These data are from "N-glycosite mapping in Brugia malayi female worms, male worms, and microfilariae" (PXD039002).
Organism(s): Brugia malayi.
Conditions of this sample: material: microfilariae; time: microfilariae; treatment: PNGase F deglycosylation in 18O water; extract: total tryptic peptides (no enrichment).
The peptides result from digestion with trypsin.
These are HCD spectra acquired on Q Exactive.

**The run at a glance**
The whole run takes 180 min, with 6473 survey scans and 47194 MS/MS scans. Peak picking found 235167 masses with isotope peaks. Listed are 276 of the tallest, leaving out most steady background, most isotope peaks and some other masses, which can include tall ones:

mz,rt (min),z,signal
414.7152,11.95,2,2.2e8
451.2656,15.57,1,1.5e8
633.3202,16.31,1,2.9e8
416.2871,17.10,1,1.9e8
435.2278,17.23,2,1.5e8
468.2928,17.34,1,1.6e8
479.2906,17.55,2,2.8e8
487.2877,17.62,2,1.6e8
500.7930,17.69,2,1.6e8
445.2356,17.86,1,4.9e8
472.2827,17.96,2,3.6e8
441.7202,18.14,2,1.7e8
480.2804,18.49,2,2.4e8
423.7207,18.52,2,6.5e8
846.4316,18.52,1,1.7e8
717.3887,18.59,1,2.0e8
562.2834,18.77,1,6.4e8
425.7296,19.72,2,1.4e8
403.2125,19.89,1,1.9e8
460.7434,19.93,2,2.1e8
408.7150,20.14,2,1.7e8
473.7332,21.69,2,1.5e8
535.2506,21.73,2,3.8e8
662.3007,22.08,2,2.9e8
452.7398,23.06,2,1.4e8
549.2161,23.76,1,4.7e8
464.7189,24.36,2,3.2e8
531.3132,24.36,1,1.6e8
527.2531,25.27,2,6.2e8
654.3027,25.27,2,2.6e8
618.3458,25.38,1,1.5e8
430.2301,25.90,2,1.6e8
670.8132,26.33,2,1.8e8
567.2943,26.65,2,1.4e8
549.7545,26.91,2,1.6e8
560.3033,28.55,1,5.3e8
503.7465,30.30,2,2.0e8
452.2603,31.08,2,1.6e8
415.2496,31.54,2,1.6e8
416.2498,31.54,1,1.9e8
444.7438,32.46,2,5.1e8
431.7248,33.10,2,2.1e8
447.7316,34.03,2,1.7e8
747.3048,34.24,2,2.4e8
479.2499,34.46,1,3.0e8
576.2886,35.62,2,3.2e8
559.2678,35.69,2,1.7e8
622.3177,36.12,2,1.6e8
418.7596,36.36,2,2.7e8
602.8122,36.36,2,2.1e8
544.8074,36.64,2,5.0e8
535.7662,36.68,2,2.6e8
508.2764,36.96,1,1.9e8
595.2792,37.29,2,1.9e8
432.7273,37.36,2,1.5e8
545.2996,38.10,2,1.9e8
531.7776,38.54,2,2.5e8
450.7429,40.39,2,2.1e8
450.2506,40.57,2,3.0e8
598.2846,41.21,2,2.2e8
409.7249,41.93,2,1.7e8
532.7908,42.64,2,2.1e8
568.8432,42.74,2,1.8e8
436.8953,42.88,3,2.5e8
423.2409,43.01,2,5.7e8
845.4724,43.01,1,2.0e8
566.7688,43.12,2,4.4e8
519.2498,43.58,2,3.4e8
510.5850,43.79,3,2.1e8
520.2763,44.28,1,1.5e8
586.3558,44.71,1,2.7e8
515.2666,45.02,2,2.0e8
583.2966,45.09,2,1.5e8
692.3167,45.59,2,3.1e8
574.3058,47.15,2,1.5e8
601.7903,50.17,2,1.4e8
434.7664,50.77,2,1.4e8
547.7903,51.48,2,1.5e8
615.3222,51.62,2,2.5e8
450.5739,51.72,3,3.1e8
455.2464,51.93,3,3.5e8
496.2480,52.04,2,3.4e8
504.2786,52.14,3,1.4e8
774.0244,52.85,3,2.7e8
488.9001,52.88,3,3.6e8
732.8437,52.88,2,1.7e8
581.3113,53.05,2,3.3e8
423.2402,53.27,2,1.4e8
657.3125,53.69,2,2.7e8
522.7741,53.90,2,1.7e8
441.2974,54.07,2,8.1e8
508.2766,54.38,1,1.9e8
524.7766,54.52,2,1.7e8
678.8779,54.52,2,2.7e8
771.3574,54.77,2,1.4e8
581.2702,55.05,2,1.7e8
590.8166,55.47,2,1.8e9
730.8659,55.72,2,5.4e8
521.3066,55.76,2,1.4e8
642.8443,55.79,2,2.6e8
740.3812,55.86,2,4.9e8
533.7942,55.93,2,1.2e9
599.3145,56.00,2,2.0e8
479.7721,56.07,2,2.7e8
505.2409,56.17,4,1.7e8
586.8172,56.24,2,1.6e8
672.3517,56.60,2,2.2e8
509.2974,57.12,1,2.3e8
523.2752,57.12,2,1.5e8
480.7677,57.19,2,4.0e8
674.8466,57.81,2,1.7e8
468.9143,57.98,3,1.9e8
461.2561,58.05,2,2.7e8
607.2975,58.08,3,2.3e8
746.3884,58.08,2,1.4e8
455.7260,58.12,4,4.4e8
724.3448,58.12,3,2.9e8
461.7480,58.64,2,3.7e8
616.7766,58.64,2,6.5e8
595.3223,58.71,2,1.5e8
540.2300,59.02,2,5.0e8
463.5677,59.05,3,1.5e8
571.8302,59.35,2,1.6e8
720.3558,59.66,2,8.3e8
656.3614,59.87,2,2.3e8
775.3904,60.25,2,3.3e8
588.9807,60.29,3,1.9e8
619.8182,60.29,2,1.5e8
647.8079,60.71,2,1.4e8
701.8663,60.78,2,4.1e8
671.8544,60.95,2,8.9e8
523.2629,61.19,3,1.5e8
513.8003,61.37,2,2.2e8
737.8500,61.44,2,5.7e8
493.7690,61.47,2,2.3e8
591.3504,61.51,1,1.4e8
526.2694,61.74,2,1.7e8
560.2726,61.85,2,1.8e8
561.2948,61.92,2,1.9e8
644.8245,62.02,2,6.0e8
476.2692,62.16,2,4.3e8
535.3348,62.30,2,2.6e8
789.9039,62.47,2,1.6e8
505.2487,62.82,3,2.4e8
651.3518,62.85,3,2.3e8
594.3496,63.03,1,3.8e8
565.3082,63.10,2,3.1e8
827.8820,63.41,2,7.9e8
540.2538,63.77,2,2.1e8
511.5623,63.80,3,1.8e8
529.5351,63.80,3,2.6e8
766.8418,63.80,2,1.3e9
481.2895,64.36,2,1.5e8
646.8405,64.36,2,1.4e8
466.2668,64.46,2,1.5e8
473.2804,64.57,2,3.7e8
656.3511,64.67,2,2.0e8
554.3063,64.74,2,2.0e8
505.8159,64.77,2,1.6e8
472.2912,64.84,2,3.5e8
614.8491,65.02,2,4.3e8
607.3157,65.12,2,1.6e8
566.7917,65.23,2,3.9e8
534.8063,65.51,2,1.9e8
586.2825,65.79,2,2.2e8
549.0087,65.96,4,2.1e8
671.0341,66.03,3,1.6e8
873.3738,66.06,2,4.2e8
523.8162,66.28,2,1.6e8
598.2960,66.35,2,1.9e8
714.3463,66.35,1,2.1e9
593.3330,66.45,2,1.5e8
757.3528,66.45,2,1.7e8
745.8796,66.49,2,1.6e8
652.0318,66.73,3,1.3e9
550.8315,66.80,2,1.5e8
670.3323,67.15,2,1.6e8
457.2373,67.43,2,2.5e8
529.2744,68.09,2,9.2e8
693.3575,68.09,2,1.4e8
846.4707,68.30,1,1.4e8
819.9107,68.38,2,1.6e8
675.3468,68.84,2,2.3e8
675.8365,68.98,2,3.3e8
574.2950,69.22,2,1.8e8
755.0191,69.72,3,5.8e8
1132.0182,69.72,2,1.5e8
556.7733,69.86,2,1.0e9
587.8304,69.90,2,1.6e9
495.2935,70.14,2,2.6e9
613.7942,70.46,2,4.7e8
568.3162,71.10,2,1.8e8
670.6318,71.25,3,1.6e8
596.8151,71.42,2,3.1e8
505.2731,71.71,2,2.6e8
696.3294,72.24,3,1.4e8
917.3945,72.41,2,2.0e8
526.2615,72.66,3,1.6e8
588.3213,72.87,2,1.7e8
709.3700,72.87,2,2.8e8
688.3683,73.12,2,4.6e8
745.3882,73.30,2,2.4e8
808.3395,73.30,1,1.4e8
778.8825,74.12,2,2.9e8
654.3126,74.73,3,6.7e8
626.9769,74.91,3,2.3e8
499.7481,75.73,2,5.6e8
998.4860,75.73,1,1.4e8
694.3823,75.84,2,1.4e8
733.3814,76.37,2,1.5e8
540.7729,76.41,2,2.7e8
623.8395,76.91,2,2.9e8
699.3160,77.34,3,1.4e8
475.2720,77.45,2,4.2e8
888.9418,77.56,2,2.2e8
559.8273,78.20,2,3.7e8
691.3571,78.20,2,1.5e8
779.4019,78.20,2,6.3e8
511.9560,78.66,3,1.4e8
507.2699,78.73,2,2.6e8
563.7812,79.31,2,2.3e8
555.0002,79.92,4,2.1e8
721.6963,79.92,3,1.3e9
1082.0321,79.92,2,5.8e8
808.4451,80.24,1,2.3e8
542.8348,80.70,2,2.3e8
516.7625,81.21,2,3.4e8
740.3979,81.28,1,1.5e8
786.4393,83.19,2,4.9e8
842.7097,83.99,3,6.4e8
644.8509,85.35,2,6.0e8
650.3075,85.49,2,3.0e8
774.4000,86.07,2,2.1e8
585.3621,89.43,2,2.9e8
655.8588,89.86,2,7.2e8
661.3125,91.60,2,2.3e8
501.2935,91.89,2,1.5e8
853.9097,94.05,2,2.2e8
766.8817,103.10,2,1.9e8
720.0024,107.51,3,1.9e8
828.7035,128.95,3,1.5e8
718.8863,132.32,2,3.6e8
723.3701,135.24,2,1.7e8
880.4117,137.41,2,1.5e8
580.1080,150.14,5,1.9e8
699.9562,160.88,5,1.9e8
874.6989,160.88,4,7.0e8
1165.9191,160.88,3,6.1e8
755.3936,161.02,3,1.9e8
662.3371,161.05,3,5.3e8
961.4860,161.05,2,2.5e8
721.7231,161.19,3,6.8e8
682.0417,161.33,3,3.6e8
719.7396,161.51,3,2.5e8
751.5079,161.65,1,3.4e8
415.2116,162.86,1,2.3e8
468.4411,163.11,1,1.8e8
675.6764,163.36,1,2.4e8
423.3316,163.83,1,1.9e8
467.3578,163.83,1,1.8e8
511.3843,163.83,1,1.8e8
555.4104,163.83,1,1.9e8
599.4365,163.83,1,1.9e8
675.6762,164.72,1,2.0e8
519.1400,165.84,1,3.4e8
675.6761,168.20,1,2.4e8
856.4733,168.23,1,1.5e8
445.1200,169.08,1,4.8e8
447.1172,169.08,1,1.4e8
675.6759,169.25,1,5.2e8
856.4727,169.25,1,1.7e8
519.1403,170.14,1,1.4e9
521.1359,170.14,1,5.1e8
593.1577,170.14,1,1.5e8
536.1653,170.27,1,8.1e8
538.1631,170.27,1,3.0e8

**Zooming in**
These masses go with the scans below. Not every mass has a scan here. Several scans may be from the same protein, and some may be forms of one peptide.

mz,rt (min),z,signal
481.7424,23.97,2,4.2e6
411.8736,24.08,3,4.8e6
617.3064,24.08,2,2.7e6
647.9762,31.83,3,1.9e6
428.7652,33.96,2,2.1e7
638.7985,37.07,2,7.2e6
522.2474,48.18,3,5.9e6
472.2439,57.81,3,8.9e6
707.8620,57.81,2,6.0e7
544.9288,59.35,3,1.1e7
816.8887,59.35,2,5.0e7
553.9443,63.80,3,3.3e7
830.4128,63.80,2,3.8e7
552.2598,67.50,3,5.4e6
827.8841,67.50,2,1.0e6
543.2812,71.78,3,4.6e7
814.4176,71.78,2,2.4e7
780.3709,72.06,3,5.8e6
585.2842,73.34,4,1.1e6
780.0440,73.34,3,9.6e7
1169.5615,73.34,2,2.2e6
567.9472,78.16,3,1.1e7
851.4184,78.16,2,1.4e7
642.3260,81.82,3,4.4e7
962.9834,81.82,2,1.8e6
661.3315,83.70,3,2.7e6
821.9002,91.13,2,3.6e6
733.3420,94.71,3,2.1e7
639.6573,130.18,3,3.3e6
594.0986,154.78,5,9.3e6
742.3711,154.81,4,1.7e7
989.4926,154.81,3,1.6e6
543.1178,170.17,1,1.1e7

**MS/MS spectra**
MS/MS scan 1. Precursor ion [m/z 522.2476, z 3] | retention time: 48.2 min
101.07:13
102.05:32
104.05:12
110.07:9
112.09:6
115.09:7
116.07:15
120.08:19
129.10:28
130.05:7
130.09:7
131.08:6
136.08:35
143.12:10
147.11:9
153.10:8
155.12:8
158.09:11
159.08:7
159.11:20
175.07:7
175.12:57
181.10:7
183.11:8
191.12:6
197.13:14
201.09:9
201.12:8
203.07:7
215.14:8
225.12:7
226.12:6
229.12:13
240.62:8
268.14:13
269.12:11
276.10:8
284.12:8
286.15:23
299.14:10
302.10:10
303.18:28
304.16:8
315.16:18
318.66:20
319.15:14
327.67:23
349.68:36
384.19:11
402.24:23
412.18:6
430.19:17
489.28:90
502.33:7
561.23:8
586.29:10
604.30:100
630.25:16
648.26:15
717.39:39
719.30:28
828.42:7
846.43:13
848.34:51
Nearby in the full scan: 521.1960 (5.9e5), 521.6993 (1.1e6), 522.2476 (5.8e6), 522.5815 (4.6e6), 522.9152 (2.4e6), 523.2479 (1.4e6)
Ranking:
1. KADDMSAELDSVQR (secure, 99%)
Fragment matches:
101.07	immonium Q
102.05	immonium E
104.05	immonium M
112.09	immonium R-NH3
131.08	int(SA-CO)
158.09	y1-NH3+
159.08	int(SA)
175.07	int(DS-CO)
175.12	y1+
183.11	b2-NH3+
201.09	int(AE)
201.12	int(LD-CO)
203.07	int(DS)
229.12	int(LD)
286.15	y2-NH3+
302.10	int(ADD)
303.18	y2+
315.16	b3+
402.24	y3+
412.18	b4-H2O+
430.19	b4+
489.28	y4+
561.23	b5+
586.29	y5-H2O+
604.30	y5+
630.25	b6-H2O+
648.26	b6+
717.39	y6+
719.30	b7+
828.42	y7-H2O+
846.43	y7+
848.34	b8+

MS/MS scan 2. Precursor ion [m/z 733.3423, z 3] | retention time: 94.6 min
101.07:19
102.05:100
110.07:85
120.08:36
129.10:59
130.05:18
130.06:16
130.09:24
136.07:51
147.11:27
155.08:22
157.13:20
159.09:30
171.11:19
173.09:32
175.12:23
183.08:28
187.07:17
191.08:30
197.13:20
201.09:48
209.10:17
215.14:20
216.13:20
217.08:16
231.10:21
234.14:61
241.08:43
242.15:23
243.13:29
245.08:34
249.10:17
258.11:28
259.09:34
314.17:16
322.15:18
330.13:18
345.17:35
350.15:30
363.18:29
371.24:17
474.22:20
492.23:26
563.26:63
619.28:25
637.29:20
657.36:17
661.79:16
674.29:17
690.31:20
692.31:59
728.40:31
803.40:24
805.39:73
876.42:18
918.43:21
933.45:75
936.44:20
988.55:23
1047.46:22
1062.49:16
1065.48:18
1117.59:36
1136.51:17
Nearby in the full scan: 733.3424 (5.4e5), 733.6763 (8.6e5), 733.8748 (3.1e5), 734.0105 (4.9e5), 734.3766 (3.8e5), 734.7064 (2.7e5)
Ranking:
1. EELQHALDEAEGALEAEESK (secure, 99%)
Fragment matches:
101.07	immonium Q
102.05	a1+
110.07	immonium H
129.10	y1-H2O+
130.09	y1-NH3+
147.11	y1+
173.09	y3-H2O++
183.08	int(EA-H2O)
187.07	int(EG)
201.09	int(EA)
209.10	int(HA)
215.14	int(EL-CO)
216.13	y2-H2O+
217.08	int(ES)
231.10	a2+
234.14	y2+
241.08	b2-H2O+
242.15	int(LQ)
243.13	int(EL)
245.08	int(DE)
258.11	int(AEG)
259.09	b2+
314.17	int(ALE)
330.13	int(EAE)
345.17	y3-H2O+
363.18	y3+
474.22	y4-H2O+
492.23	y4+
563.26	y5+
619.28	b5-H2O+
637.29	b5+
661.79	b12++
674.29	y6-H2O+
690.31	b6-H2O+
692.31	y6+
803.40	b7-H2O+
805.39	y7+
876.42	y8+
933.45	y9+
936.44	b8+
1047.46	b9-H2O+
1062.49	y10+
1065.48	b9+
1136.51	b10+

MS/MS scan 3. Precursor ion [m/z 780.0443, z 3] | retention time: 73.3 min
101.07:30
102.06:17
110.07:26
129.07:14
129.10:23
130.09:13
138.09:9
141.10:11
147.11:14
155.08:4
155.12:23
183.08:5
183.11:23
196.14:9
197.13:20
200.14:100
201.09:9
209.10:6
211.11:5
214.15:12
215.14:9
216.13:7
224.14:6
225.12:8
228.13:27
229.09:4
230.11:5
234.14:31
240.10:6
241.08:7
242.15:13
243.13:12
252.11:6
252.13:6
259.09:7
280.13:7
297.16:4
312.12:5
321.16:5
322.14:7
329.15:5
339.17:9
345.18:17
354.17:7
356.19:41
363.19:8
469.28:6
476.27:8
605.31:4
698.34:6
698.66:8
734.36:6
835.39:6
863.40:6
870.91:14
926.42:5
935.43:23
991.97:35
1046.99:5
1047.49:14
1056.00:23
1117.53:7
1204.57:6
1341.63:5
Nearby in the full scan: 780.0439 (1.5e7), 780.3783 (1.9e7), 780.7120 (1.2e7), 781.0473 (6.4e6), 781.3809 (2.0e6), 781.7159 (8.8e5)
Ranking:
1. NLQIEAEQAHNNLEEEIESK (secure, 99%)
Fragment matches:
101.07	immonium Q
102.06	immonium E
110.07	immonium H
129.10	y1-H2O+
130.09	y1-NH3+
147.11	y1+
183.08	int(EA-H2O)
200.14	a2+
201.09	int(EA)
209.10	int(AH)
211.11	b2-NH3+
214.15	int(LQ-CO)
215.14	int(IE-CO)
216.13	y2-H2O+
225.12	int(IE-H2O)
228.13	b2+
229.09	int(NN)
234.14	y2+
241.08	int(EE-H2O)
242.15	int(LQ)
243.13	int(IE)
252.11	int(HN)
259.09	int(EE)
329.15	int(AEQ)
339.17	b3-NH3+
345.18	y3-H2O+
356.19	b3+
363.19	y3+
469.28	b4+
476.27	y4+
605.31	y5+
734.36	y6+
835.39	y14++
863.40	y7+
870.91	y15++
926.42	y16-H2O++
935.43	y16++
991.97	y17++
1046.99	y18-H2O++
1047.49	y18-NH3++
1056.00	y18++
1117.53	b10-NH3+
1204.57	y10+
1341.63	y11+

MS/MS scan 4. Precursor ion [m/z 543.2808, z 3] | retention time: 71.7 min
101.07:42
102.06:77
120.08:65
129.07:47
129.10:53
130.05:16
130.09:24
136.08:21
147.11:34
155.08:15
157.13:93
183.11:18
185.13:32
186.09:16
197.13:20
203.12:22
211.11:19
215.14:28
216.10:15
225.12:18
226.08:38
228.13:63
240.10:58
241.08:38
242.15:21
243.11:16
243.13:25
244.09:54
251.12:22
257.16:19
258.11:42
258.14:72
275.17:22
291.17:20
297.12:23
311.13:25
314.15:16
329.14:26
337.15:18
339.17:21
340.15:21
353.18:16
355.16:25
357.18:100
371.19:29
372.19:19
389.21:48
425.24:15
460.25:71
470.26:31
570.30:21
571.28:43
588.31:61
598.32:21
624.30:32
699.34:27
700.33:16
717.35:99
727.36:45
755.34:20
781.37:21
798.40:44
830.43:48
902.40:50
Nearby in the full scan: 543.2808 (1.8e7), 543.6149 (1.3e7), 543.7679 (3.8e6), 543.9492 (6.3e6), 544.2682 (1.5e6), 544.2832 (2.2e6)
Ranking:
1. INELQEALEQANQK (secure, 99%)
Fragment matches:
101.07	immonium Q
102.06	immonium E
129.10	y1-H2O+
130.09	y1-NH3+
147.11	y1+
157.13	int(AL-CO)
185.13	int(AL)
186.09	int(AN)
211.11	b2-NH3+
215.14	int(EL-CO)
216.10	int(NE-CO)
225.12	int(EL-H2O)
226.08	int(NE-H2O)
228.13	b2+
240.10	int(QE-H2O)
242.15	int(LQ)
243.11	int(NQ)
243.13	int(EL)
244.09	int(NE)
257.16	y2-H2O+
258.11	int(QE)
258.14	y2-NH3+
275.17	y2+
311.13	int(QEA-H2O)
314.15	int(QAN)
329.14	int(QEA)
339.17	b3-H2O+
340.15	b3-NH3+
353.18	int(ELQ-H2O)
357.18	b3+
371.19	int(ELQ)
372.19	y3-NH3+
389.21	y3+
460.25	y4+
470.26	b4+
571.28	y5-NH3+
588.31	y5+
598.32	b5+
699.34	y6-H2O+
700.33	y6-NH3+
717.35	y6+
727.36	b6+
781.37	b7-NH3+
798.40	b7+
830.43	y7+

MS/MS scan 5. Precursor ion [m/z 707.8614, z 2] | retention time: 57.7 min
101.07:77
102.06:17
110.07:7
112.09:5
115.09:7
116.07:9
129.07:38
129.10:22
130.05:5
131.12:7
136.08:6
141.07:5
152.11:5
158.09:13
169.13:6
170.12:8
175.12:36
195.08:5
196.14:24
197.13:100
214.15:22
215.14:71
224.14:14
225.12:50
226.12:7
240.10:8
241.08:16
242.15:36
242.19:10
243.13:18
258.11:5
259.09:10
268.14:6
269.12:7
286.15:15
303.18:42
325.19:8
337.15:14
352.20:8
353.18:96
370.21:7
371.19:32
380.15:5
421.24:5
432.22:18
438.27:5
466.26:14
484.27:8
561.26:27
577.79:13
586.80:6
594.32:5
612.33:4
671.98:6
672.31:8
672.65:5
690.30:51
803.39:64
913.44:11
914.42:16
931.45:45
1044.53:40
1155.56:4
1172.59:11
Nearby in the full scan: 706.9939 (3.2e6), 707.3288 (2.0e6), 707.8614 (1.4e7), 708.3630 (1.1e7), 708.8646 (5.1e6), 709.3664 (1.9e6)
Ranking:
1. EIQLQIEEEQR (secure, 99%)
Fragment matches:
101.07	immonium Q
102.06	a1+
112.09	immonium R-NH3
158.09	y1-NH3+
175.12	y1+
214.15	int(IQ-CO)
215.14	a2+
225.12	b2-H2O+
240.10	int(EQ-H2O)
241.08	int(EE-H2O)
242.15	int(IQ)
243.13	b2+
258.11	int(EQ)
259.09	int(EE)
286.15	y2-NH3+
303.18	y2+
353.18	b3-H2O+
370.21	int(QLQ)
371.19	b3+
432.22	y3+
466.26	b4-H2O+
484.27	b4+
561.26	y4+
577.79	y9-H2O++
586.80	y9++
594.32	b5-H2O+
612.33	b5+
690.30	y5+
803.39	y6+
913.44	y7-H2O+
914.42	y7-NH3+
931.45	y7+
1044.53	y8+
1155.56	y9-NH3+
1172.59	y9+

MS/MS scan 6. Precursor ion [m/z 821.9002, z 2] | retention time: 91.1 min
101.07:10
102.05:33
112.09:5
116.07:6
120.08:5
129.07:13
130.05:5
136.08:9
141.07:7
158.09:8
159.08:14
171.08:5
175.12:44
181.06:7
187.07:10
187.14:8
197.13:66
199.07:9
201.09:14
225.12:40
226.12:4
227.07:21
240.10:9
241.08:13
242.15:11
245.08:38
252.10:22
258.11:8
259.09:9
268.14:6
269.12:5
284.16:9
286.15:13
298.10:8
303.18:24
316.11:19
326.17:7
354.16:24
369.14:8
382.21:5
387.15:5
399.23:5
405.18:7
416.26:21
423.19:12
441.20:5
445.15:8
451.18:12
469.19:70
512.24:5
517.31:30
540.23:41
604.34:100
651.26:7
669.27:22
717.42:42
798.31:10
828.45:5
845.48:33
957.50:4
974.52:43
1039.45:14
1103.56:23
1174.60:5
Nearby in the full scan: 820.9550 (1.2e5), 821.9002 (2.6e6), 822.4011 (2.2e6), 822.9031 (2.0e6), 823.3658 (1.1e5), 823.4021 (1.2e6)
Ranking:
1. [-17.0265]-QLEDAEEQISTLQR (secure, 99%)
Fragment matches:
101.07	immonium Q
102.05	immonium E
112.09	immonium R-NH3
158.09	y1-NH3+
159.08	int(DA-CO)
175.12	y1+
187.07	int(DA)
197.13	a2+
201.09	int(AE)
225.12	b2+
227.07	int(ED-H2O)
240.10	int(EQ-H2O)
241.08	int(EE-H2O)
242.15	int(QI)
245.08	int(ED)
258.11	int(EQ)
259.09	int(EE)
286.15	y2-NH3+
298.10	int(EDA-H2O)
303.18	y2+
316.11	int(EDA)
326.17	a3+
354.16	b3+
369.14	int(EEQ-H2O)
387.15	int(EEQ)
399.23	y3-NH3+
416.26	y3+
441.20	a4+
445.15	int(EDAE)
451.18	b4-H2O+
469.19	b4+
512.24	a5+
517.31	y4+
540.23	b5+
604.34	y5+
651.26	b6-H2O+
669.27	b6+
717.42	y6+
798.31	b7+
828.45	y7-NH3+
845.48	y7+
957.50	y8-NH3+
974.52	y8+
1039.45	b9+
1103.56	y9+
1174.60	y10+

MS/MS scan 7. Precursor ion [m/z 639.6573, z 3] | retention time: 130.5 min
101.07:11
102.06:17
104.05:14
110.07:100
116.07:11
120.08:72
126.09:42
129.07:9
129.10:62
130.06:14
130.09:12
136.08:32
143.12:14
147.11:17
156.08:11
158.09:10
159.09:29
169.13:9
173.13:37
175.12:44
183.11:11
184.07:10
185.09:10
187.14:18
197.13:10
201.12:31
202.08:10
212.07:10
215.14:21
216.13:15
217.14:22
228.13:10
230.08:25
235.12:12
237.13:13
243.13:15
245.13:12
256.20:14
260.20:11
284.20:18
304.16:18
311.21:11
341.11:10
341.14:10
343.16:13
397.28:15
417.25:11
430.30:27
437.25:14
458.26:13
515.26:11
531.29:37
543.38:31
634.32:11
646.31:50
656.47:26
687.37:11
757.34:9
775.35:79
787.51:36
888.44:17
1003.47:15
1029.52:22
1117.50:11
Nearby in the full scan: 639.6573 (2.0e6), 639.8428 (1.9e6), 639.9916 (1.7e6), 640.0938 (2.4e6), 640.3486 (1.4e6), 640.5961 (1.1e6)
Ranking:
1. SKLEQTLNDLEDNLER (secure, 99%)
Fragment matches:
101.07	immonium Q
102.06	immonium E
158.09	y1-NH3+
175.12	y1+
216.13	b2+
304.16	y2+
311.21	b3-H2O+
343.16	int(LND)
417.25	y3+
458.26	b4+
515.26	b9++
531.29	y4+
646.31	y5+
687.37	b6+
757.34	y6-H2O+
775.35	y6+
888.44	y7+
1003.47	y8+
1029.52	b9+
1117.50	y9+

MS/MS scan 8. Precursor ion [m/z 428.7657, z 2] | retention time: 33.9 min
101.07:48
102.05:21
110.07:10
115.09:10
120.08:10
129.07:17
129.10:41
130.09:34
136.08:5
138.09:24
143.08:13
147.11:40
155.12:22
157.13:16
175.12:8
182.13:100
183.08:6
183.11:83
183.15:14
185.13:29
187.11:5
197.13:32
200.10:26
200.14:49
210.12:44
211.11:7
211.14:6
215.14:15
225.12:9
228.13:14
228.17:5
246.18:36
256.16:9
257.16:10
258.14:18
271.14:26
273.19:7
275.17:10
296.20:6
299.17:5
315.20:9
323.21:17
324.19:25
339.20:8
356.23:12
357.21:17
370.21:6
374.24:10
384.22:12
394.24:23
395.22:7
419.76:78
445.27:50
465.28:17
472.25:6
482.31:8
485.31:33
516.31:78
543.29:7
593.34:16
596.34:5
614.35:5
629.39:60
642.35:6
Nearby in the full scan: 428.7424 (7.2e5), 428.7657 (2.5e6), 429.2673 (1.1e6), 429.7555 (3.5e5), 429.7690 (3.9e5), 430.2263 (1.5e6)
Ranking:
1. QVLAAQVK (secure, 99%)
Fragment matches:
101.07	a1+
115.09	int(AA-CO)
129.10	y1-H2O+
130.09	y1-NH3+
143.08	int(AA)
147.11	y1+
157.13	int(LA-CO)
185.13	int(LA)
200.10	int(AQ)
200.14	a2+
210.12	b2-H2O+
211.11	b2-NH3+
228.13	b2+
228.17	y2-H2O+
246.18	y2+
256.16	int(LAA)
271.14	int(AAQ)
299.17	int(AQV)
315.20	y6++
323.21	b3-H2O+
324.19	b3-NH3+
356.23	y3-H2O+
357.21	y3-NH3+
370.21	int(AAQV)
374.24	y3+
384.22	int(LAAQ)
394.24	b4-H2O+
395.22	b4-NH3+
419.76	precursor-H2O++
445.27	y4+
465.28	b5-H2O+
516.31	y5+
593.34	b6-H2O+
629.39	y6+

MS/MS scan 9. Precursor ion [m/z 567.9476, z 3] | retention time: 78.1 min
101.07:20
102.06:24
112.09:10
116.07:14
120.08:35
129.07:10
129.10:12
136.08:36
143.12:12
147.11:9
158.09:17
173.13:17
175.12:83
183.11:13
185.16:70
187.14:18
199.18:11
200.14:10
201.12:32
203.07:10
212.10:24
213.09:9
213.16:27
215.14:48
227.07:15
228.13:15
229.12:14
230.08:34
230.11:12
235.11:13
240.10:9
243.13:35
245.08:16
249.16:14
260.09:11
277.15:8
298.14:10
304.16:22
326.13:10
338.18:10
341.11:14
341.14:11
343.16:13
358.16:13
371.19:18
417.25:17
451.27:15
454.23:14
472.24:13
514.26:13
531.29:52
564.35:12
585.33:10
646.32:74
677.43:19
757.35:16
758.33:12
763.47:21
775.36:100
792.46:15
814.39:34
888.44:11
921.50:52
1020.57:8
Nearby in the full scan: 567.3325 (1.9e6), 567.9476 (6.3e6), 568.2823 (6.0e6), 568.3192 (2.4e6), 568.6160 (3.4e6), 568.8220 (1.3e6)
Against scan 7, this peptide measures about 215.13 Da lighter. Shared peaks include scan 7's y1+, y2+, y3+, y4+, y5+, y6+ and y7+. Moved by the same mass: scan 7's b4+ to 243.13 (b2+ here), b6+ to 472.24 (b4+ here), b9+ to 814.39 (b7+ here).
Ranking:
1. LEQTLNDLEDNLER (secure, 99%)
Fragment matches:
101.07	immonium Q
102.06	immonium E
112.09	immonium R-NH3
158.09	y1-NH3+
175.12	y1+
200.14	int(LN-CO)
201.12	int(DL-CO)
212.10	int(QT-H2O)
215.14	a2+
227.07	int(ED-H2O)
228.13	int(LN)
229.12	int(DL)
230.08	int(ND)
230.11	int(QT)
243.13	b2+
245.08	int(ED)
304.16	y2+
343.16	int(LND)
358.16	int(DLE)
371.19	b3+
417.25	y3+
454.23	b4-H2O+
472.24	b4+
514.26	y4-NH3+
531.29	y4+
585.33	b5+
646.32	y5+
757.35	y6-H2O+
758.33	y6-NH3+
775.36	y6+
814.39	b7+
888.44	y7+

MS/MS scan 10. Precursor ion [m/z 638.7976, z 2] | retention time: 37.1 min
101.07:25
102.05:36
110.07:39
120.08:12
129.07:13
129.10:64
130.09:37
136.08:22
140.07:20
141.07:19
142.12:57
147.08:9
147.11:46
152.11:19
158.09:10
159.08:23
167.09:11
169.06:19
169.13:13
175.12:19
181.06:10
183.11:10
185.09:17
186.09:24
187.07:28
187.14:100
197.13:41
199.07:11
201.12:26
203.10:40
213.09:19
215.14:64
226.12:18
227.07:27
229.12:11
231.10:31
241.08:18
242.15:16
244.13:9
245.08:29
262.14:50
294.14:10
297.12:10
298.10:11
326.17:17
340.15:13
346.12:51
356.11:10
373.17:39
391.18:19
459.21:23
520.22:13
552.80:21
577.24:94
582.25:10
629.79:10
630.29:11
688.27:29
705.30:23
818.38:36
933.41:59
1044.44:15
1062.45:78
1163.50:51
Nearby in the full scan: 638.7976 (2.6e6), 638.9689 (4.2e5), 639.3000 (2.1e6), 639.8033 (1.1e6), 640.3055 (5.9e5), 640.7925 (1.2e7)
Ranking:
1. ITEDLQGEEDK (secure, 99%)
Fragment matches:
101.07	immonium Q
102.05	immonium E
129.10	y1-H2O+
130.09	y1-NH3+
147.11	y1+
158.09	int(QG-CO)
159.08	int(GE-CO)
169.06	int(GE-H2O)
186.09	int(QG)
187.07	int(GE)
187.14	a2+
197.13	b2-H2O+
201.12	int(DL-CO)
203.10	int(TE-CO)
213.09	int(TE-H2O)
215.14	b2+
227.07	int(ED-H2O)
229.12	int(DL)
231.10	int(TE)
242.15	int(LQ)
244.13	y2-H2O+
245.08	int(ED)
262.14	y2+
326.17	b3-H2O+
346.12	int(TED)
373.17	y3-H2O+
391.18	y3+
459.21	b4+
520.22	y4+
577.24	y5+
582.25	y10++
629.79	precursor-H2O++
630.29	precursor-H2O++ iso1
688.27	y6-NH3+
705.30	y6+
818.38	y7+
933.41	y8+
1044.44	y9-H2O+
1062.45	y9+
1163.50	y10+

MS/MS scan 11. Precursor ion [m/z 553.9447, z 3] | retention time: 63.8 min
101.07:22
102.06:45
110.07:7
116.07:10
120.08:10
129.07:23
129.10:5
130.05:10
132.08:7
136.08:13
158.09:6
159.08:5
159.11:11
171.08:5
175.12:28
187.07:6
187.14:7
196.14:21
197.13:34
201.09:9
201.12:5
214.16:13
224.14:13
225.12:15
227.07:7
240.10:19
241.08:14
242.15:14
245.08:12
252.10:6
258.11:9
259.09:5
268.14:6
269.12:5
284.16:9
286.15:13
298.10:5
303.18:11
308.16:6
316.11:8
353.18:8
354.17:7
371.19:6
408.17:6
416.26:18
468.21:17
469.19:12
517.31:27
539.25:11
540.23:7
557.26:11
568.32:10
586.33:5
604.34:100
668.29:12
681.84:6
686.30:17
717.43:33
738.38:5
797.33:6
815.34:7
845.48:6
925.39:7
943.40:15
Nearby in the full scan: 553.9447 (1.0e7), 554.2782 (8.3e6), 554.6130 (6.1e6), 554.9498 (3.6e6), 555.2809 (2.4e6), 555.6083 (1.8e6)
Against scan 6, this peptide measures about 17.03 Da heavier. Recurring here: that scan's y1+, y2+, y3+, y4+, y5+, y6+ and y7+. Shifted by that mass: that scan's b2+ to 242.15, b3+ to 371.19, b5+ to 557.26, b6+ to 686.30, b7+ to 815.34.
Ranking:
1. QLEDAEEQISTLQR (secure, 99%)
Fragment matches:
101.07	a1+
102.06	immonium E
158.09	y1-NH3+
159.08	int(DA-CO)
175.12	y1+
187.07	int(DA)
201.09	int(AE)
201.12	int(IS)
214.16	a2+
224.14	b2-H2O+
225.12	b2-NH3+
227.07	int(ED-H2O)
240.10	int(EQ-H2O)
241.08	int(EE-H2O)
242.15	b2+
245.08	int(ED)
258.11	int(EQ)
259.09	int(EE)
286.15	y2-NH3+
298.10	int(EDA-H2O)
303.18	y2+
316.11	int(EDA)
353.18	b3-H2O+
354.17	b3-NH3+
371.19	b3+
416.26	y3+
468.21	b4-H2O+
469.19	b4-NH3+
517.31	y4+
539.25	b5-H2O+
540.23	b5-NH3+
557.26	b5+
586.33	y5-H2O+
604.34	y5+
668.29	b6-H2O+
686.30	b6+
717.43	y6+
797.33	b7-H2O+
815.34	b7+
845.48	y7+
925.39	b8-H2O+
943.40	b8+

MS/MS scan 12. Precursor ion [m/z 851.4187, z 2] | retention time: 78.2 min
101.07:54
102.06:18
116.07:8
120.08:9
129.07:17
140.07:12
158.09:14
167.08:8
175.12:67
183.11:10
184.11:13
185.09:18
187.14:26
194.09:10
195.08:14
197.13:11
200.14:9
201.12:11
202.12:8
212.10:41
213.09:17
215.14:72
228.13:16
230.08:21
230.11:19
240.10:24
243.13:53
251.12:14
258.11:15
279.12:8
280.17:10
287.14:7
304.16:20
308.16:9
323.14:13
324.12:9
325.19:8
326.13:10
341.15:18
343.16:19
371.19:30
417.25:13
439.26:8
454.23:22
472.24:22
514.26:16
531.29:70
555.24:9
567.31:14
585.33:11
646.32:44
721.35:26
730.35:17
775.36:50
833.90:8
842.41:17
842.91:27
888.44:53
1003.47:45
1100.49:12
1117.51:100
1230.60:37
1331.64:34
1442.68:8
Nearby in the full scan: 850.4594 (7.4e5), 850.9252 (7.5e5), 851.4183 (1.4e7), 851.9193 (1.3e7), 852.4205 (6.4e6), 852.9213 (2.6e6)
Same neutral mass as scan 9, at another charge and at about the same time. The peaks in common include that scan's b5+, y1+, y2+, y3+, y4+, y5+, y6+ and y7+.
Ranking:
1. LEQTLNDLEDNLER (secure, 99%)
Fragment matches:
101.07	immonium Q
102.06	immonium E
158.09	y1-NH3+
175.12	y1+
200.14	int(LN-CO)
202.12	int(QT-CO)
212.10	int(QT-H2O)
215.14	a2+
228.13	int(LN)
230.08	int(ND)
230.11	int(QT)
240.10	int(EQ-H2O)
243.13	b2+
258.11	int(EQ)
287.14	y2-NH3+
304.16	y2+
343.16	int(LND)
371.19	b3+
417.25	y3+
454.23	b4-H2O+
472.24	b4+
514.26	y4-NH3+
531.29	y4+
567.31	b5-H2O+
585.33	b5+
646.32	y5+
721.35	y12-H2O++
730.35	y12++
775.36	y6+
842.41	precursor-H2O++
842.91	precursor-NH3++
888.44	y7+
1003.47	y8+
1100.49	y9-NH3+
1117.51	y9+
1230.60	y10+
1331.64	y11+
1442.68	y12-NH3+

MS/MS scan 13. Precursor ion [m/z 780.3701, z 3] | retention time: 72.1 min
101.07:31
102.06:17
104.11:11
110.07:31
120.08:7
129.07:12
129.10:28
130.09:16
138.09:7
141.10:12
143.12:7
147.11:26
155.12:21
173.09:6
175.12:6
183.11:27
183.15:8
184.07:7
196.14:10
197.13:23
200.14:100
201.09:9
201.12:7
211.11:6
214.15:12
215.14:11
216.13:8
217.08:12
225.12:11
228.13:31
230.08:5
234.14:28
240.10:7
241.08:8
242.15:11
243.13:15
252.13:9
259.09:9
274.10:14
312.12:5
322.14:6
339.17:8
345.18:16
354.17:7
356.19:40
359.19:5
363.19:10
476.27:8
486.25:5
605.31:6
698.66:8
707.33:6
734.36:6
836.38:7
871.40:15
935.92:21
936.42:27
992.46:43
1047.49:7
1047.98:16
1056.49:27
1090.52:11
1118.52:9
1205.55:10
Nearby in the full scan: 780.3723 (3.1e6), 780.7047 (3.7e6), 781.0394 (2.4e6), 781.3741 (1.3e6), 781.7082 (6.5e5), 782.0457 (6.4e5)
Against scan 3, this peptide measures about 0.98 Da heavier. The peaks in common include that scan's b2+, b3+, y1+, y2+, y3+, y4+, y5+ and y6+. Moved by the same mass, divided by the ion's charge: scan 3's y10+ to 1205.55, y15++ to 871.40, y16++ to 935.92, y17++ to 992.46, y18++ to 1056.49.
Ranking:
1. NLQIEAEQAHN[+0.9840]NLEEEIESK (probable, 90%)
2. NLQIEAEQAHNN[+0.9840]LEEEIESK (outside chance, 10%)
Fragment matches, assuming the first:
101.07	immonium Q
102.06	immonium E
110.07	immonium H
129.10	y1-H2O+
130.09	y1-NH3+
147.11	y1+
173.09	y3-H2O++
200.14	a2+
201.09	int(EA)
211.11	b2-NH3+
214.15	int(LQ-CO)
215.14	int(IE-CO)
216.13	y2-H2O+
217.08	int(ES)
225.12	int(IE-H2O)
228.13	b2+
230.08	int(N[+0.9840]N)
234.14	y2+
241.08	int(EE-H2O)
242.15	int(LQ)
243.13	int(IE)
259.09	int(EE)
339.17	b3-NH3+
345.18	y3-H2O+
356.19	b3+
363.19	y3+
476.27	y4+
605.31	y5+
707.33	y12++
734.36	y6+
871.40	y15++
935.92	y16++
936.42	y16++ iso1
992.46	y17++
1047.49	y18-H2O++
1047.98	y18-NH3++
1056.49	y18++
1090.52	y9+
1205.55	y10+

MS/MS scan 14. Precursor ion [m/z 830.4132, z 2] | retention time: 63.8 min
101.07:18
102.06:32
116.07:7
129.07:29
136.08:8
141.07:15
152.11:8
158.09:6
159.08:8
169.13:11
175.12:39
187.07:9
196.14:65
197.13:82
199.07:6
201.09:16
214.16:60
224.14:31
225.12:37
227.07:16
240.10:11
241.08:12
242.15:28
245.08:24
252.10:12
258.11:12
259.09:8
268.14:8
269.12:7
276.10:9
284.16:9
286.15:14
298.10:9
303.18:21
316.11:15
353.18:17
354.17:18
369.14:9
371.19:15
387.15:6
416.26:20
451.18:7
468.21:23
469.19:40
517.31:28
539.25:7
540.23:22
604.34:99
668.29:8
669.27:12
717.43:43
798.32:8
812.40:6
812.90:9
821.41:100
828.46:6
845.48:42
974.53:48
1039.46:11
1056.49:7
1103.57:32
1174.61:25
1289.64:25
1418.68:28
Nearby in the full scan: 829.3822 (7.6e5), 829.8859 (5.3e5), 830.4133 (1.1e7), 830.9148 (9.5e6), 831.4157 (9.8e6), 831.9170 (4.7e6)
The same neutral mass as scan 11, in a different charge state and at about the same time. The peaks in common include scan 11's b3+, y1+, y2+, y3+, y4+, y5+, y6+ and y7+.
Ranking:
1. QLEDAEEQISTLQR (secure, 99%)
Fragment matches:
101.07	a1+
102.06	immonium E
158.09	y1-NH3+
159.08	int(DA-CO)
175.12	y1+
187.07	int(DA)
201.09	int(AE)
214.16	a2+
224.14	b2-H2O+
225.12	b2-NH3+
227.07	int(ED-H2O)
240.10	int(EQ-H2O)
241.08	int(EE-H2O)
242.15	b2+
245.08	int(ED)
258.11	int(EQ)
259.09	int(EE)
286.15	y2-NH3+
298.10	int(EDA-H2O)
303.18	y2+
316.11	int(EDA)
353.18	b3-H2O+
354.17	b3-NH3+
369.14	int(EEQ-H2O)
371.19	b3+
387.15	int(EEQ)
416.26	y3+
468.21	b4-H2O+
469.19	b4-NH3+
517.31	y4+
539.25	b5-H2O+
540.23	b5-NH3+
604.34	y5+
668.29	b6-H2O+
669.27	b6-NH3+
717.43	y6+
798.32	b7-NH3+
821.41	precursor-H2O++
828.46	y7-NH3+
845.48	y7+
974.53	y8+
1039.46	b9-NH3+
1056.49	b9+
1103.57	y9+
1174.61	y10+
1289.64	y11+
1418.68	y12+

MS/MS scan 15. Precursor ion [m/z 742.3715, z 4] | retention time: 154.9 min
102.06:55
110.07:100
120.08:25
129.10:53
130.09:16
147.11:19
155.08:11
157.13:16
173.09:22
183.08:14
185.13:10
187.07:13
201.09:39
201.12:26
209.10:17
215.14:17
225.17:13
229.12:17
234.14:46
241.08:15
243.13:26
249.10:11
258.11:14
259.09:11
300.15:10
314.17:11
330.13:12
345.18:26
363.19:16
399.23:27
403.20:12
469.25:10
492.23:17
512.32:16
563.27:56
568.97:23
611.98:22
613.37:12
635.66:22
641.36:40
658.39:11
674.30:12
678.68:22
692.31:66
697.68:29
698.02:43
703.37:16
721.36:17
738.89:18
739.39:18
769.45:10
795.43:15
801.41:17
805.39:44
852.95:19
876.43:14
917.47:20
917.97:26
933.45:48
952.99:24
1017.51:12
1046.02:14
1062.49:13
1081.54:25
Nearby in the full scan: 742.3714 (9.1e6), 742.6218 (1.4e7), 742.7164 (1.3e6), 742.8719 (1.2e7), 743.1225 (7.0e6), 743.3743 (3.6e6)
Compared with scan 2, the neutral mass is about 768.45 Da heavier. Shared peaks include scan 2's y3+, y4+, y5+, y6+, y7+, y8+, y9+ and y10+. Moved by the same mass, divided by the ion's charge: that scan's b12++ to 1046.02 (b18++ here).
Ranking:
1. RLEIEKEELQHALDEAEGALEAEESK (secure, 99%)
Fragment matches:
102.06	immonium E
110.07	immonium H
129.10	y1-H2O+
130.09	y1-NH3+
147.11	y1+
157.13	int(AL-CO)
173.09	y3-H2O++
183.08	int(EA-H2O)
185.13	int(AL)
187.07	int(EG)
201.09	int(EA)
201.12	int(LD-CO)
209.10	int(HA)
215.14	int(LE-CO)
229.12	int(LD)
234.14	y2+
241.08	int(EE-H2O)
243.13	int(LE)
258.11	int(AEG)
259.09	int(EE)
300.15	int(ALD)
314.17	int(ALE)
330.13	int(EAE)
345.18	y3-H2O+
363.19	y3+
399.23	b3+
403.20	y7++
469.25	b11+++
492.23	y4+
512.32	b4+
563.27	y5+
568.97	b14+++
611.98	b15+++
613.37	a5+
635.66	b16+++
641.36	b5+
674.30	y6-H2O+
678.68	b17+++
692.31	y6+
697.68	b18+++
698.02	b18+++ iso1
703.37	b11++
721.36	b19+++
738.89	b12++
739.39	b12++ iso1
769.45	b6+
795.43	b13++
805.39	y7+
852.95	b14++
876.43	y8+
917.47	b15++
917.97	b15++ iso1
933.45	y9+
952.99	b16++
1017.51	b17++
1046.02	b18++
1062.49	y10+
1081.54	b19++

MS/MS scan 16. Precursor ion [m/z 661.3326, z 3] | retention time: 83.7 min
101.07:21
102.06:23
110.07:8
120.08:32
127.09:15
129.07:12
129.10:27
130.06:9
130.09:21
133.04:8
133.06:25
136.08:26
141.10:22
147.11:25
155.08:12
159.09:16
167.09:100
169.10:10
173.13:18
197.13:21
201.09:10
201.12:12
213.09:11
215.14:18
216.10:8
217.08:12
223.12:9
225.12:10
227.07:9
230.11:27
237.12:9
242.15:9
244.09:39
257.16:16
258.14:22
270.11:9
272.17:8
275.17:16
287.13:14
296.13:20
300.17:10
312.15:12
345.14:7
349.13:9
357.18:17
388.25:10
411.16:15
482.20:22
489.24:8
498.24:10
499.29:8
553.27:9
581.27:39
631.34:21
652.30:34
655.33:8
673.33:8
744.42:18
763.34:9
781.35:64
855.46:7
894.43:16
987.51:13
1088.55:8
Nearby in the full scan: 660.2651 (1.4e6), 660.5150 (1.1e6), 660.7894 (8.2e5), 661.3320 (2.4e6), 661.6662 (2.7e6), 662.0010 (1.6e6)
Ranking:
1. H[+57.0215]TDAVAELTDQLDQIQK (uncertain, 55%)
2. [+57.0215]-HTDAVAELTDQLDQIQK (outside chance, 15%)
Fragment matches, assuming the first:
101.07	immonium Q
102.06	immonium E
110.07	immonium H
129.10	y1-H2O+
130.09	y1-NH3+
147.11	y1+
167.09	a1+
197.13	int(LT-H2O)
201.09	int(AE)
215.14	int(LT)
216.10	int(DQ-CO)
217.08	int(TD)
242.15	int(QL)
244.09	int(DQ)
257.16	y2-H2O+
258.14	y2-NH3+
275.17	y2+
296.13	b2+
345.14	int(TDQ)
357.18	int(DQL)
388.25	y3+
411.16	b3+
482.20	b4+
489.24	b9-H2O++
498.24	b9++
499.29	y4-NH3+
553.27	a5+
581.27	b5+
631.34	y5+
652.30	b6+
655.33	precursor-H2O+++
744.42	y6+
763.34	b7-H2O+
781.35	b7+
855.46	y7-NH3+
894.43	b8+
987.51	y8+
1088.55	y9+

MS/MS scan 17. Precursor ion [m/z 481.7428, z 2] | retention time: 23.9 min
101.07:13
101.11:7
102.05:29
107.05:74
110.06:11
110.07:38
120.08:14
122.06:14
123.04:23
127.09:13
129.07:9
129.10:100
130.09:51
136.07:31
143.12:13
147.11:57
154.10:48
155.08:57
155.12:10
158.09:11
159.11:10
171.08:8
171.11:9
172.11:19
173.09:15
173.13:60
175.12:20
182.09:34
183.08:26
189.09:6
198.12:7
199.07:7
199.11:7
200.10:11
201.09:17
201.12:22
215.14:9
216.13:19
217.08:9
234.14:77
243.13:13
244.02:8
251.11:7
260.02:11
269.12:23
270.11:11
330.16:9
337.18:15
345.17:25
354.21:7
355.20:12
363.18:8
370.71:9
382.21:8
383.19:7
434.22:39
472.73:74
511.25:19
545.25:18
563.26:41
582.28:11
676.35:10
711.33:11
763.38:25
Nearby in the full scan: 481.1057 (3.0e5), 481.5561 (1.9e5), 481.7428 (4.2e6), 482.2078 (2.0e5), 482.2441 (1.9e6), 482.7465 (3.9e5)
Ranking:
1. QASLEAESK (secure, 99%)
Fragment matches:
101.07	a1+
101.11	immonium K
102.05	immonium E
129.10	y1-H2O+
130.09	y1-NH3+
147.11	y1+
172.11	a2+
173.09	int(EA-CO)
173.13	int(SL-CO)
182.09	b2-H2O+
183.08	b2-NH3+
189.09	int(ES-CO)
199.07	int(ES-H2O)
200.10	b2+
201.09	int(EA)
201.12	int(SL)
215.14	int(LE-CO)
216.13	y2-H2O+
217.08	int(ES)
234.14	y2+
243.13	int(LE)
269.12	b3-H2O+
270.11	b3-NH3+
330.16	y6-NH3++
345.17	y3-H2O+
363.18	y3+
382.21	b4-H2O+
383.19	b4-NH3+
434.22	y4+
472.73	precursor-H2O++
511.25	b5-H2O+
545.25	y5-H2O+
563.26	y5+
582.28	b6-H2O+
676.35	y6+
711.33	b7-H2O+
763.38	y7+

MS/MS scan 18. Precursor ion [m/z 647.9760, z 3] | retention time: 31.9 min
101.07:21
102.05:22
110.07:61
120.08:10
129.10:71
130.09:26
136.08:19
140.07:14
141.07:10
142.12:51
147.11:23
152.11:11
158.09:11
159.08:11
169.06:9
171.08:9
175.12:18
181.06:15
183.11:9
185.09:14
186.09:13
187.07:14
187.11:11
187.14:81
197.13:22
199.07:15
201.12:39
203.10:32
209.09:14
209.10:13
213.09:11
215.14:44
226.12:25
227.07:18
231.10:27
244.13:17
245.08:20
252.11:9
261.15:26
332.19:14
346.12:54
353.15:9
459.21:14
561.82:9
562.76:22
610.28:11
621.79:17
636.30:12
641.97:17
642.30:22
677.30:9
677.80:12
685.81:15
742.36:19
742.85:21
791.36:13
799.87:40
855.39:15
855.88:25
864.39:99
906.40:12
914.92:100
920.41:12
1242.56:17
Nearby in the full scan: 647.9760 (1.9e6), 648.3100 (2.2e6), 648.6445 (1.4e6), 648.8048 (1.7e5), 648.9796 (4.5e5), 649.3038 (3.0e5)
Against scan 10, this peptide measures about 665.33 Da heavier. Recurring here: scan 10's b2+, b4+ and y1+. Moved by the same mass, divided by the ion's charge: scan 10's y5+ to 1242.56 (y11+ here), y10++ to 914.92 (y16++ here).
Ranking:
1. ITEDLQGEEDKTNHANK (secure, 99%)
Fragment matches:
101.07	immonium Q
102.05	immonium E
110.07	immonium H
129.10	y1-H2O+
130.09	y1-NH3+
147.11	y1+
158.09	int(QG-CO)
159.08	int(GE-CO)
169.06	int(GE-H2O)
186.09	int(QG)
187.07	int(GE)
187.14	a2+
197.13	b2-H2O+
203.10	int(TE-CO)
209.10	int(HA)
213.09	int(TE-H2O)
215.14	b2+
227.07	int(ED-H2O)
231.10	int(TE)
244.13	y2-NH3+
245.08	int(ED)
252.11	int(NH)
261.15	y2+
332.19	y3+
346.12	int(TED)
353.15	int(TNH)
459.21	b4+
610.28	y16+++
621.79	y11++
641.97	precursor-H2O+++
642.30	precursor-NH3+++
677.30	y12-NH3++
677.80	y12-NH3++ iso1
685.81	y12++
742.36	y13++
742.85	y13++ iso1
791.36	y14-NH3++
799.87	y14++
855.39	y15-H2O++
855.88	y15-NH3++
864.39	y15++
906.40	y16-NH3++
914.92	y16++
1242.56	y11+

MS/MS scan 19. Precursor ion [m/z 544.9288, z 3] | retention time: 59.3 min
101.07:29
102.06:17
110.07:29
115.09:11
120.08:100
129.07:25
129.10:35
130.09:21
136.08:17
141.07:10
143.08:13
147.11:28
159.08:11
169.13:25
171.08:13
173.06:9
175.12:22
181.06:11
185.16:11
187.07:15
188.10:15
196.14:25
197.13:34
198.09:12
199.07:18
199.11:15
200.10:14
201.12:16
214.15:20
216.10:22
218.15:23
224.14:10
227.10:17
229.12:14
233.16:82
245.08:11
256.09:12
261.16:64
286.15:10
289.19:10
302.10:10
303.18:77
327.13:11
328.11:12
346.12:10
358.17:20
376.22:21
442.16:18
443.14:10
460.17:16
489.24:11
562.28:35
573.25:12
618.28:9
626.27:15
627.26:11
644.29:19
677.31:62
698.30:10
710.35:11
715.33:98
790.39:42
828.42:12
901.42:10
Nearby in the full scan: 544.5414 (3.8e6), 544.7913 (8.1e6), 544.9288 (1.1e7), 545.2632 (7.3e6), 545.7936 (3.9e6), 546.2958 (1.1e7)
Ranking:
1. NTEDLAAQLDGESAAK (secure, 99%)
Fragment matches:
101.07	immonium Q
102.06	immonium E
129.10	y1-H2O+
130.09	y1-NH3+
147.11	y1+
188.10	a2+
198.09	b2-H2O+
199.07	b2-NH3+
201.12	y2-NH3+
216.10	b2+
218.15	y2+
289.19	y3+
302.10	int(DGE)
327.13	b3-H2O+
328.11	b3-NH3+
346.12	int(TED)
376.22	y4+
442.16	b4-H2O+
443.14	b4-NH3+
460.17	b4+
562.28	y6+
573.25	b5+
626.27	b6-H2O+
627.26	b6-NH3+
644.29	b6+
677.31	y7+
698.30	b7-NH3+
790.39	y8+
901.42	y9-NH3+

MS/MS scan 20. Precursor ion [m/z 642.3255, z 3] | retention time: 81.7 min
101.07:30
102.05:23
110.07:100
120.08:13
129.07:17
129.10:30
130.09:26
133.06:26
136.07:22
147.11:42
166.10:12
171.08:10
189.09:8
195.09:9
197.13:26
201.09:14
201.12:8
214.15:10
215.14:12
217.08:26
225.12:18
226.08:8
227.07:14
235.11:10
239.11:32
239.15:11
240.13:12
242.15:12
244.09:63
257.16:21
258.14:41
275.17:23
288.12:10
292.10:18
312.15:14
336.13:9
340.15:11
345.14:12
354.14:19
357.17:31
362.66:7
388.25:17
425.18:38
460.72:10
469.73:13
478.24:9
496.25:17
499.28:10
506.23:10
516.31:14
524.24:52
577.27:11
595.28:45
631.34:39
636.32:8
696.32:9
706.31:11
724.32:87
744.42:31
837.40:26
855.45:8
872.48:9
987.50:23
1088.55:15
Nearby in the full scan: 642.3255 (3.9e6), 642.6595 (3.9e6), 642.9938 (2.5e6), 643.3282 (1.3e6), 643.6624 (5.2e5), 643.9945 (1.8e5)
Ranking:
1. HTDAVAELTDQLDQIQK (secure, 99%)
Fragment matches:
101.07	immonium Q
102.05	immonium E
110.07	immonium H
129.10	y1-H2O+
130.09	y1-NH3+
147.11	y1+
189.09	int(TD-CO)
197.13	int(LT-H2O)
201.09	int(AE)
214.15	int(QL-CO)
215.14	int(LT)
217.08	int(TD)
239.11	b2+
242.15	int(QL)
244.09	int(DQ)
257.16	y2-H2O+
258.14	y2-NH3+
275.17	y2+
288.12	int(TDA)
336.13	b3-H2O+
345.14	int(TDQ)
354.14	b3+
357.17	int(DQL)
362.66	b7++
388.25	y3+
425.18	b4+
460.72	b9-H2O++
469.73	b9++
496.25	a5+
499.28	y4-NH3+
506.23	b5-H2O+
516.31	y4+
524.24	b5+
577.27	b6-H2O+
595.28	b6+
631.34	y5+
636.32	precursor-H2O+++
696.32	b13-H2O++
706.31	b7-H2O+
724.32	b7+
744.42	y6+
837.40	b8+
855.45	y7-NH3+
872.48	y7+
987.50	y8+
1088.55	y9+

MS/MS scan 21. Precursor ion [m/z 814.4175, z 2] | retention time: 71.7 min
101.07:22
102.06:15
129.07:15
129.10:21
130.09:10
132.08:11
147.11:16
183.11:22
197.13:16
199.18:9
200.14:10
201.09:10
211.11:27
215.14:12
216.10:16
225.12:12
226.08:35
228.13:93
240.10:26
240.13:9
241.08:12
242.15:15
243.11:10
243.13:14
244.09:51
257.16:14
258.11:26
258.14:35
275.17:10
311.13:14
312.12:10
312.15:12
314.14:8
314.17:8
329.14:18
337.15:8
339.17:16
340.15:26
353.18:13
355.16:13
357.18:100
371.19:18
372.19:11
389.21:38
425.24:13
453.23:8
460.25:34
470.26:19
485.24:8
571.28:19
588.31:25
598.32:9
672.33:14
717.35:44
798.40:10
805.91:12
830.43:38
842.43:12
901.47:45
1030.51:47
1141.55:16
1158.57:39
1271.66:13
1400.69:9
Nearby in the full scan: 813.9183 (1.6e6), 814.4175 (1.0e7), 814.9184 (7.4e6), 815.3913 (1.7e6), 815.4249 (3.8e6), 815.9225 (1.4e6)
The same neutral mass as scan 4, in a different charge state and at about the same time. Recurring here: that scan's b7+, y1+, y2+, y3+, y4+, y5+, y6+ and y7+.
Ranking:
1. INELQEALEQANQK (secure, 99%)
Fragment matches:
101.07	immonium Q
102.06	immonium E
129.10	y1-H2O+
130.09	y1-NH3+
147.11	y1+
200.14	a2+
201.09	int(EA)
211.11	b2-NH3+
215.14	int(EL-CO)
216.10	int(NE-CO)
225.12	int(EL-H2O)
226.08	int(NE-H2O)
228.13	b2+
240.10	int(QE-H2O)
242.15	int(LQ)
243.11	int(NQ)
243.13	int(EL)
244.09	int(NE)
257.16	y2-H2O+
258.11	int(QE)
258.14	y2-NH3+
275.17	y2+
311.13	int(QEA-H2O)
314.14	int(QAN)
314.17	int(EAL)
329.14	int(QEA)
339.17	b3-H2O+
340.15	b3-NH3+
353.18	int(ELQ-H2O)
357.18	b3+
371.19	int(ELQ)
372.19	y3-NH3+
389.21	y3+
453.23	b4-NH3+
460.25	y4+
470.26	b4+
485.24	int(NELQ)
571.28	y5-NH3+
588.31	y5+
598.32	b5+
717.35	y6+
798.40	b7+
805.91	precursor-NH3++
830.43	y7+
901.47	y8+
1030.51	y9+
1141.55	y10-NH3+
1158.57	y10+
1271.66	y11+
1400.69	y12+

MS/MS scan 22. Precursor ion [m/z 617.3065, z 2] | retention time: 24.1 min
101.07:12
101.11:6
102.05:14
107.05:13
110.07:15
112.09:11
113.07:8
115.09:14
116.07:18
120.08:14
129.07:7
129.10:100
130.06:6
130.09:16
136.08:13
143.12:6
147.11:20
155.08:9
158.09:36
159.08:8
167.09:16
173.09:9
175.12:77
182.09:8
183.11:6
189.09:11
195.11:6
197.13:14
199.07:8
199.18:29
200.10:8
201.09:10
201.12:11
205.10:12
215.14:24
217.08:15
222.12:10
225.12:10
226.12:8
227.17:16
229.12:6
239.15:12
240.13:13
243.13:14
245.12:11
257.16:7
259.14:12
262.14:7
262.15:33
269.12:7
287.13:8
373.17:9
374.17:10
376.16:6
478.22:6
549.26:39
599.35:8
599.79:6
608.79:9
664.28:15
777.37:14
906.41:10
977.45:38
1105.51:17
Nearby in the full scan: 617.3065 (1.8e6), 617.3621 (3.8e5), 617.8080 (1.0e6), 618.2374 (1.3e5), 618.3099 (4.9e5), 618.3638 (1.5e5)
Ranking:
1. KQAELDASESR (secure, 99%)
Fragment matches:
101.07	immonium Q
101.11	a1+
102.05	immonium E
112.09	immonium R-NH3
158.09	y1-NH3+
175.12	y1+
239.15	b2-H2O+
240.13	b2-NH3+
245.12	y2-NH3+
257.16	b2+
262.15	y2+
374.17	y3-NH3+
478.22	y4+
549.26	y5+
608.79	precursor-NH3++
664.28	y6+
777.37	y7+
906.41	y8+
977.45	y9+
1105.51	y10+

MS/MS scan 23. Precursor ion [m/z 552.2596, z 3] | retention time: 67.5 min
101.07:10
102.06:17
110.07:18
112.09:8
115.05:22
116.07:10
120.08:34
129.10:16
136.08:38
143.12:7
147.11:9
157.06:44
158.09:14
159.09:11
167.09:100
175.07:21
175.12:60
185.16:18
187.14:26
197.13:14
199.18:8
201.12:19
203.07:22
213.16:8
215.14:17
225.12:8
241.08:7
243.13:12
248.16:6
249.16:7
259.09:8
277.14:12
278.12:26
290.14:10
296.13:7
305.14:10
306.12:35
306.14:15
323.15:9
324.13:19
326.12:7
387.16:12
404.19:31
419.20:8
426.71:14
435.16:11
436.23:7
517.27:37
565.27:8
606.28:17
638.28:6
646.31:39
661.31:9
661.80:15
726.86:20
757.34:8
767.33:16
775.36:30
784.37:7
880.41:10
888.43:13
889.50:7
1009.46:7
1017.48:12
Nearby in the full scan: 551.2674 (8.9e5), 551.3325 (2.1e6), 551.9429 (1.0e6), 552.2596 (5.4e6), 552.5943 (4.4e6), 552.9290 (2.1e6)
Ranking:
1. SDIQH[+57.0215]ELEELNDR (probable, 90%)
Fragment matches:
101.07	immonium Q
102.06	immonium E
110.07	immonium H
112.09	immonium R-NH3
158.09	y1-NH3+
175.07	a2+
175.12	y1+
203.07	b2+
290.14	y2+
387.16	y3-NH3+
404.19	y3+
436.23	int(IQH[+57.0215])
517.27	y4+
565.27	int(IQH[+57.0215]E)
606.28	y9++
638.28	b5+
646.31	y5+
661.31	y10-H2O++
661.80	y10-NH3++
726.86	y11++
757.34	y6-H2O+
767.33	b6+
775.36	y6+
784.37	y12++
880.41	b7+
888.43	y7+
1009.46	b8+
1017.48	y8+

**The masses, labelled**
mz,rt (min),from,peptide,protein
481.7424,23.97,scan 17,QASLEAESK,"Myosin heavy chain B (MHC B), putative (A0A4E9FJB5)"
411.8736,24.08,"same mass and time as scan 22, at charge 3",KQAELDASESR,"Myosin heavy chain B (MHC B), putative (A0A4E9FJB5)"
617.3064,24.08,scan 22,KQAELDASESR,"Myosin heavy chain B (MHC B), putative (A0A4E9FJB5)"
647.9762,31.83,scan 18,ITEDLQGEEDKTNHANK,"Myosin heavy chain B (MHC B), putative (A0A4E9FJB5)"
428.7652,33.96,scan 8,QVLAAQVK,"Myosin heavy chain B (MHC B), putative (A0A4E9FJB5)"
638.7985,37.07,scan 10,ITEDLQGEEDK,"Myosin heavy chain B (MHC B), putative (A0A4E9FJB5)"
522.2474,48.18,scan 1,KADDMSAELDSVQR,"Myosin heavy chain B (MHC B), putative (A0A4E9FJB5)"
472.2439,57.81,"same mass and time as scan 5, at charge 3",EIQLQIEEEQR,"Myosin heavy chain B (MHC B), putative (A0A4E9FJB5)"
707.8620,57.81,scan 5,EIQLQIEEEQR,"Myosin heavy chain B (MHC B), putative (A0A4E9FJB5)"
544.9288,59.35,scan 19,NTEDLAAQLDGESAAK,"Myosin heavy chain B (MHC B), putative (A0A4E9FJB5)"
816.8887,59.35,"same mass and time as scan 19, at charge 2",NTEDLAAQLDGESAAK,"Myosin heavy chain B (MHC B), putative (A0A4E9FJB5)"
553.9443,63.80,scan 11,QLEDAEEQISTLQR,"Myosin heavy chain B (MHC B), putative (A0A4E9FJB5)"
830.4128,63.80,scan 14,QLEDAEEQISTLQR,"Myosin heavy chain B (MHC B), putative (A0A4E9FJB5)"
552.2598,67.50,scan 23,SDIQH[+57.0215]ELEELNDR,"Myosin heavy chain B (MHC B), putative (A0A4E9FJB5)"
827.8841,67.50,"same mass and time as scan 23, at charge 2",SDIQH[+57.0215]ELEELNDR,"Myosin heavy chain B (MHC B), putative (A0A4E9FJB5)"
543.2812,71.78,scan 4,INELQEALEQANQK,"Myosin heavy chain B (MHC B), putative (A0A4E9FJB5)"
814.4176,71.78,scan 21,INELQEALEQANQK,"Myosin heavy chain B (MHC B), putative (A0A4E9FJB5)"
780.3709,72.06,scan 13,NLQIEAEQAHN[+0.9840]NLEEEIESK (site uncertain),"Myosin heavy chain B (MHC B), putative (A0A4E9FJB5)"
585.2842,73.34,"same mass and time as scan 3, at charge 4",NLQIEAEQAHNNLEEEIESK,"Myosin heavy chain B (MHC B), putative (A0A4E9FJB5)"
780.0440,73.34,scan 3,NLQIEAEQAHNNLEEEIESK,"Myosin heavy chain B (MHC B), putative (A0A4E9FJB5)"
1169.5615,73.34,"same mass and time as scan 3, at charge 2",NLQIEAEQAHNNLEEEIESK,"Myosin heavy chain B (MHC B), putative (A0A4E9FJB5)"
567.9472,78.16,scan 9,LEQTLNDLEDNLER,"Myosin heavy chain B (MHC B), putative (A0A4E9FJB5)"
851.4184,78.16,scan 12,LEQTLNDLEDNLER,"Myosin heavy chain B (MHC B), putative (A0A4E9FJB5)"
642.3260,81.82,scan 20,HTDAVAELTDQLDQIQK,"Myosin heavy chain B (MHC B), putative (A0A4E9FJB5)"
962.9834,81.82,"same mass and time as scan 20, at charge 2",HTDAVAELTDQLDQIQK,"Myosin heavy chain B (MHC B), putative (A0A4E9FJB5)"
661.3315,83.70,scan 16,H[+57.0215]TDAVAELTDQLDQIQK (uncertain),"Myosin heavy chain B (MHC B), putative (A0A4E9FJB5), if the peptide is right"
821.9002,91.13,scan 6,[-17.0265]-QLEDAEEQISTLQR,"Myosin heavy chain B (MHC B), putative (A0A4E9FJB5)"
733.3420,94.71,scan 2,EELQHALDEAEGALEAEESK,"Myosin heavy chain B (MHC B), putative (A0A4E9FJB5)"
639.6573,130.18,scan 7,SKLEQTLNDLEDNLER,"Myosin heavy chain B (MHC B), putative (A0A4E9FJB5)"
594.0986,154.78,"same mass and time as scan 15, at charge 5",RLEIEKEELQHALDEAEGALEAEESK,"Myosin heavy chain B (MHC B), putative (A0A4E9FJB5)"
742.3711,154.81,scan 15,RLEIEKEELQHALDEAEGALEAEESK,"Myosin heavy chain B (MHC B), putative (A0A4E9FJB5)"
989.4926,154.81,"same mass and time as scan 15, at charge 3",RLEIEKEELQHALDEAEGALEAEESK,"Myosin heavy chain B (MHC B), putative (A0A4E9FJB5)"
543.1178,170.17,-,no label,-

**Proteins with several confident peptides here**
- Scans 1, 2, 3, 4, 5, 6, 7, 8, 9, 10, 11, 12, 13, 14, 15, 17, 18, 19, 20, 21, 22 and 23: 17 peptides of Myosin heavy chain B (MHC B), putative (Bm3307, A0A4E9FJB5). These scans cover residues 1020-1036, 1039-1054, 1151-1163, 1210-1226, 1241-1256, 1304-1317, 1341-1368, 1411-1424, 1473-1486, 1546-1571, 1612-1620, 1666-1676 and 1714-1724 of its 1970 residues. Scan 16 may belong here too.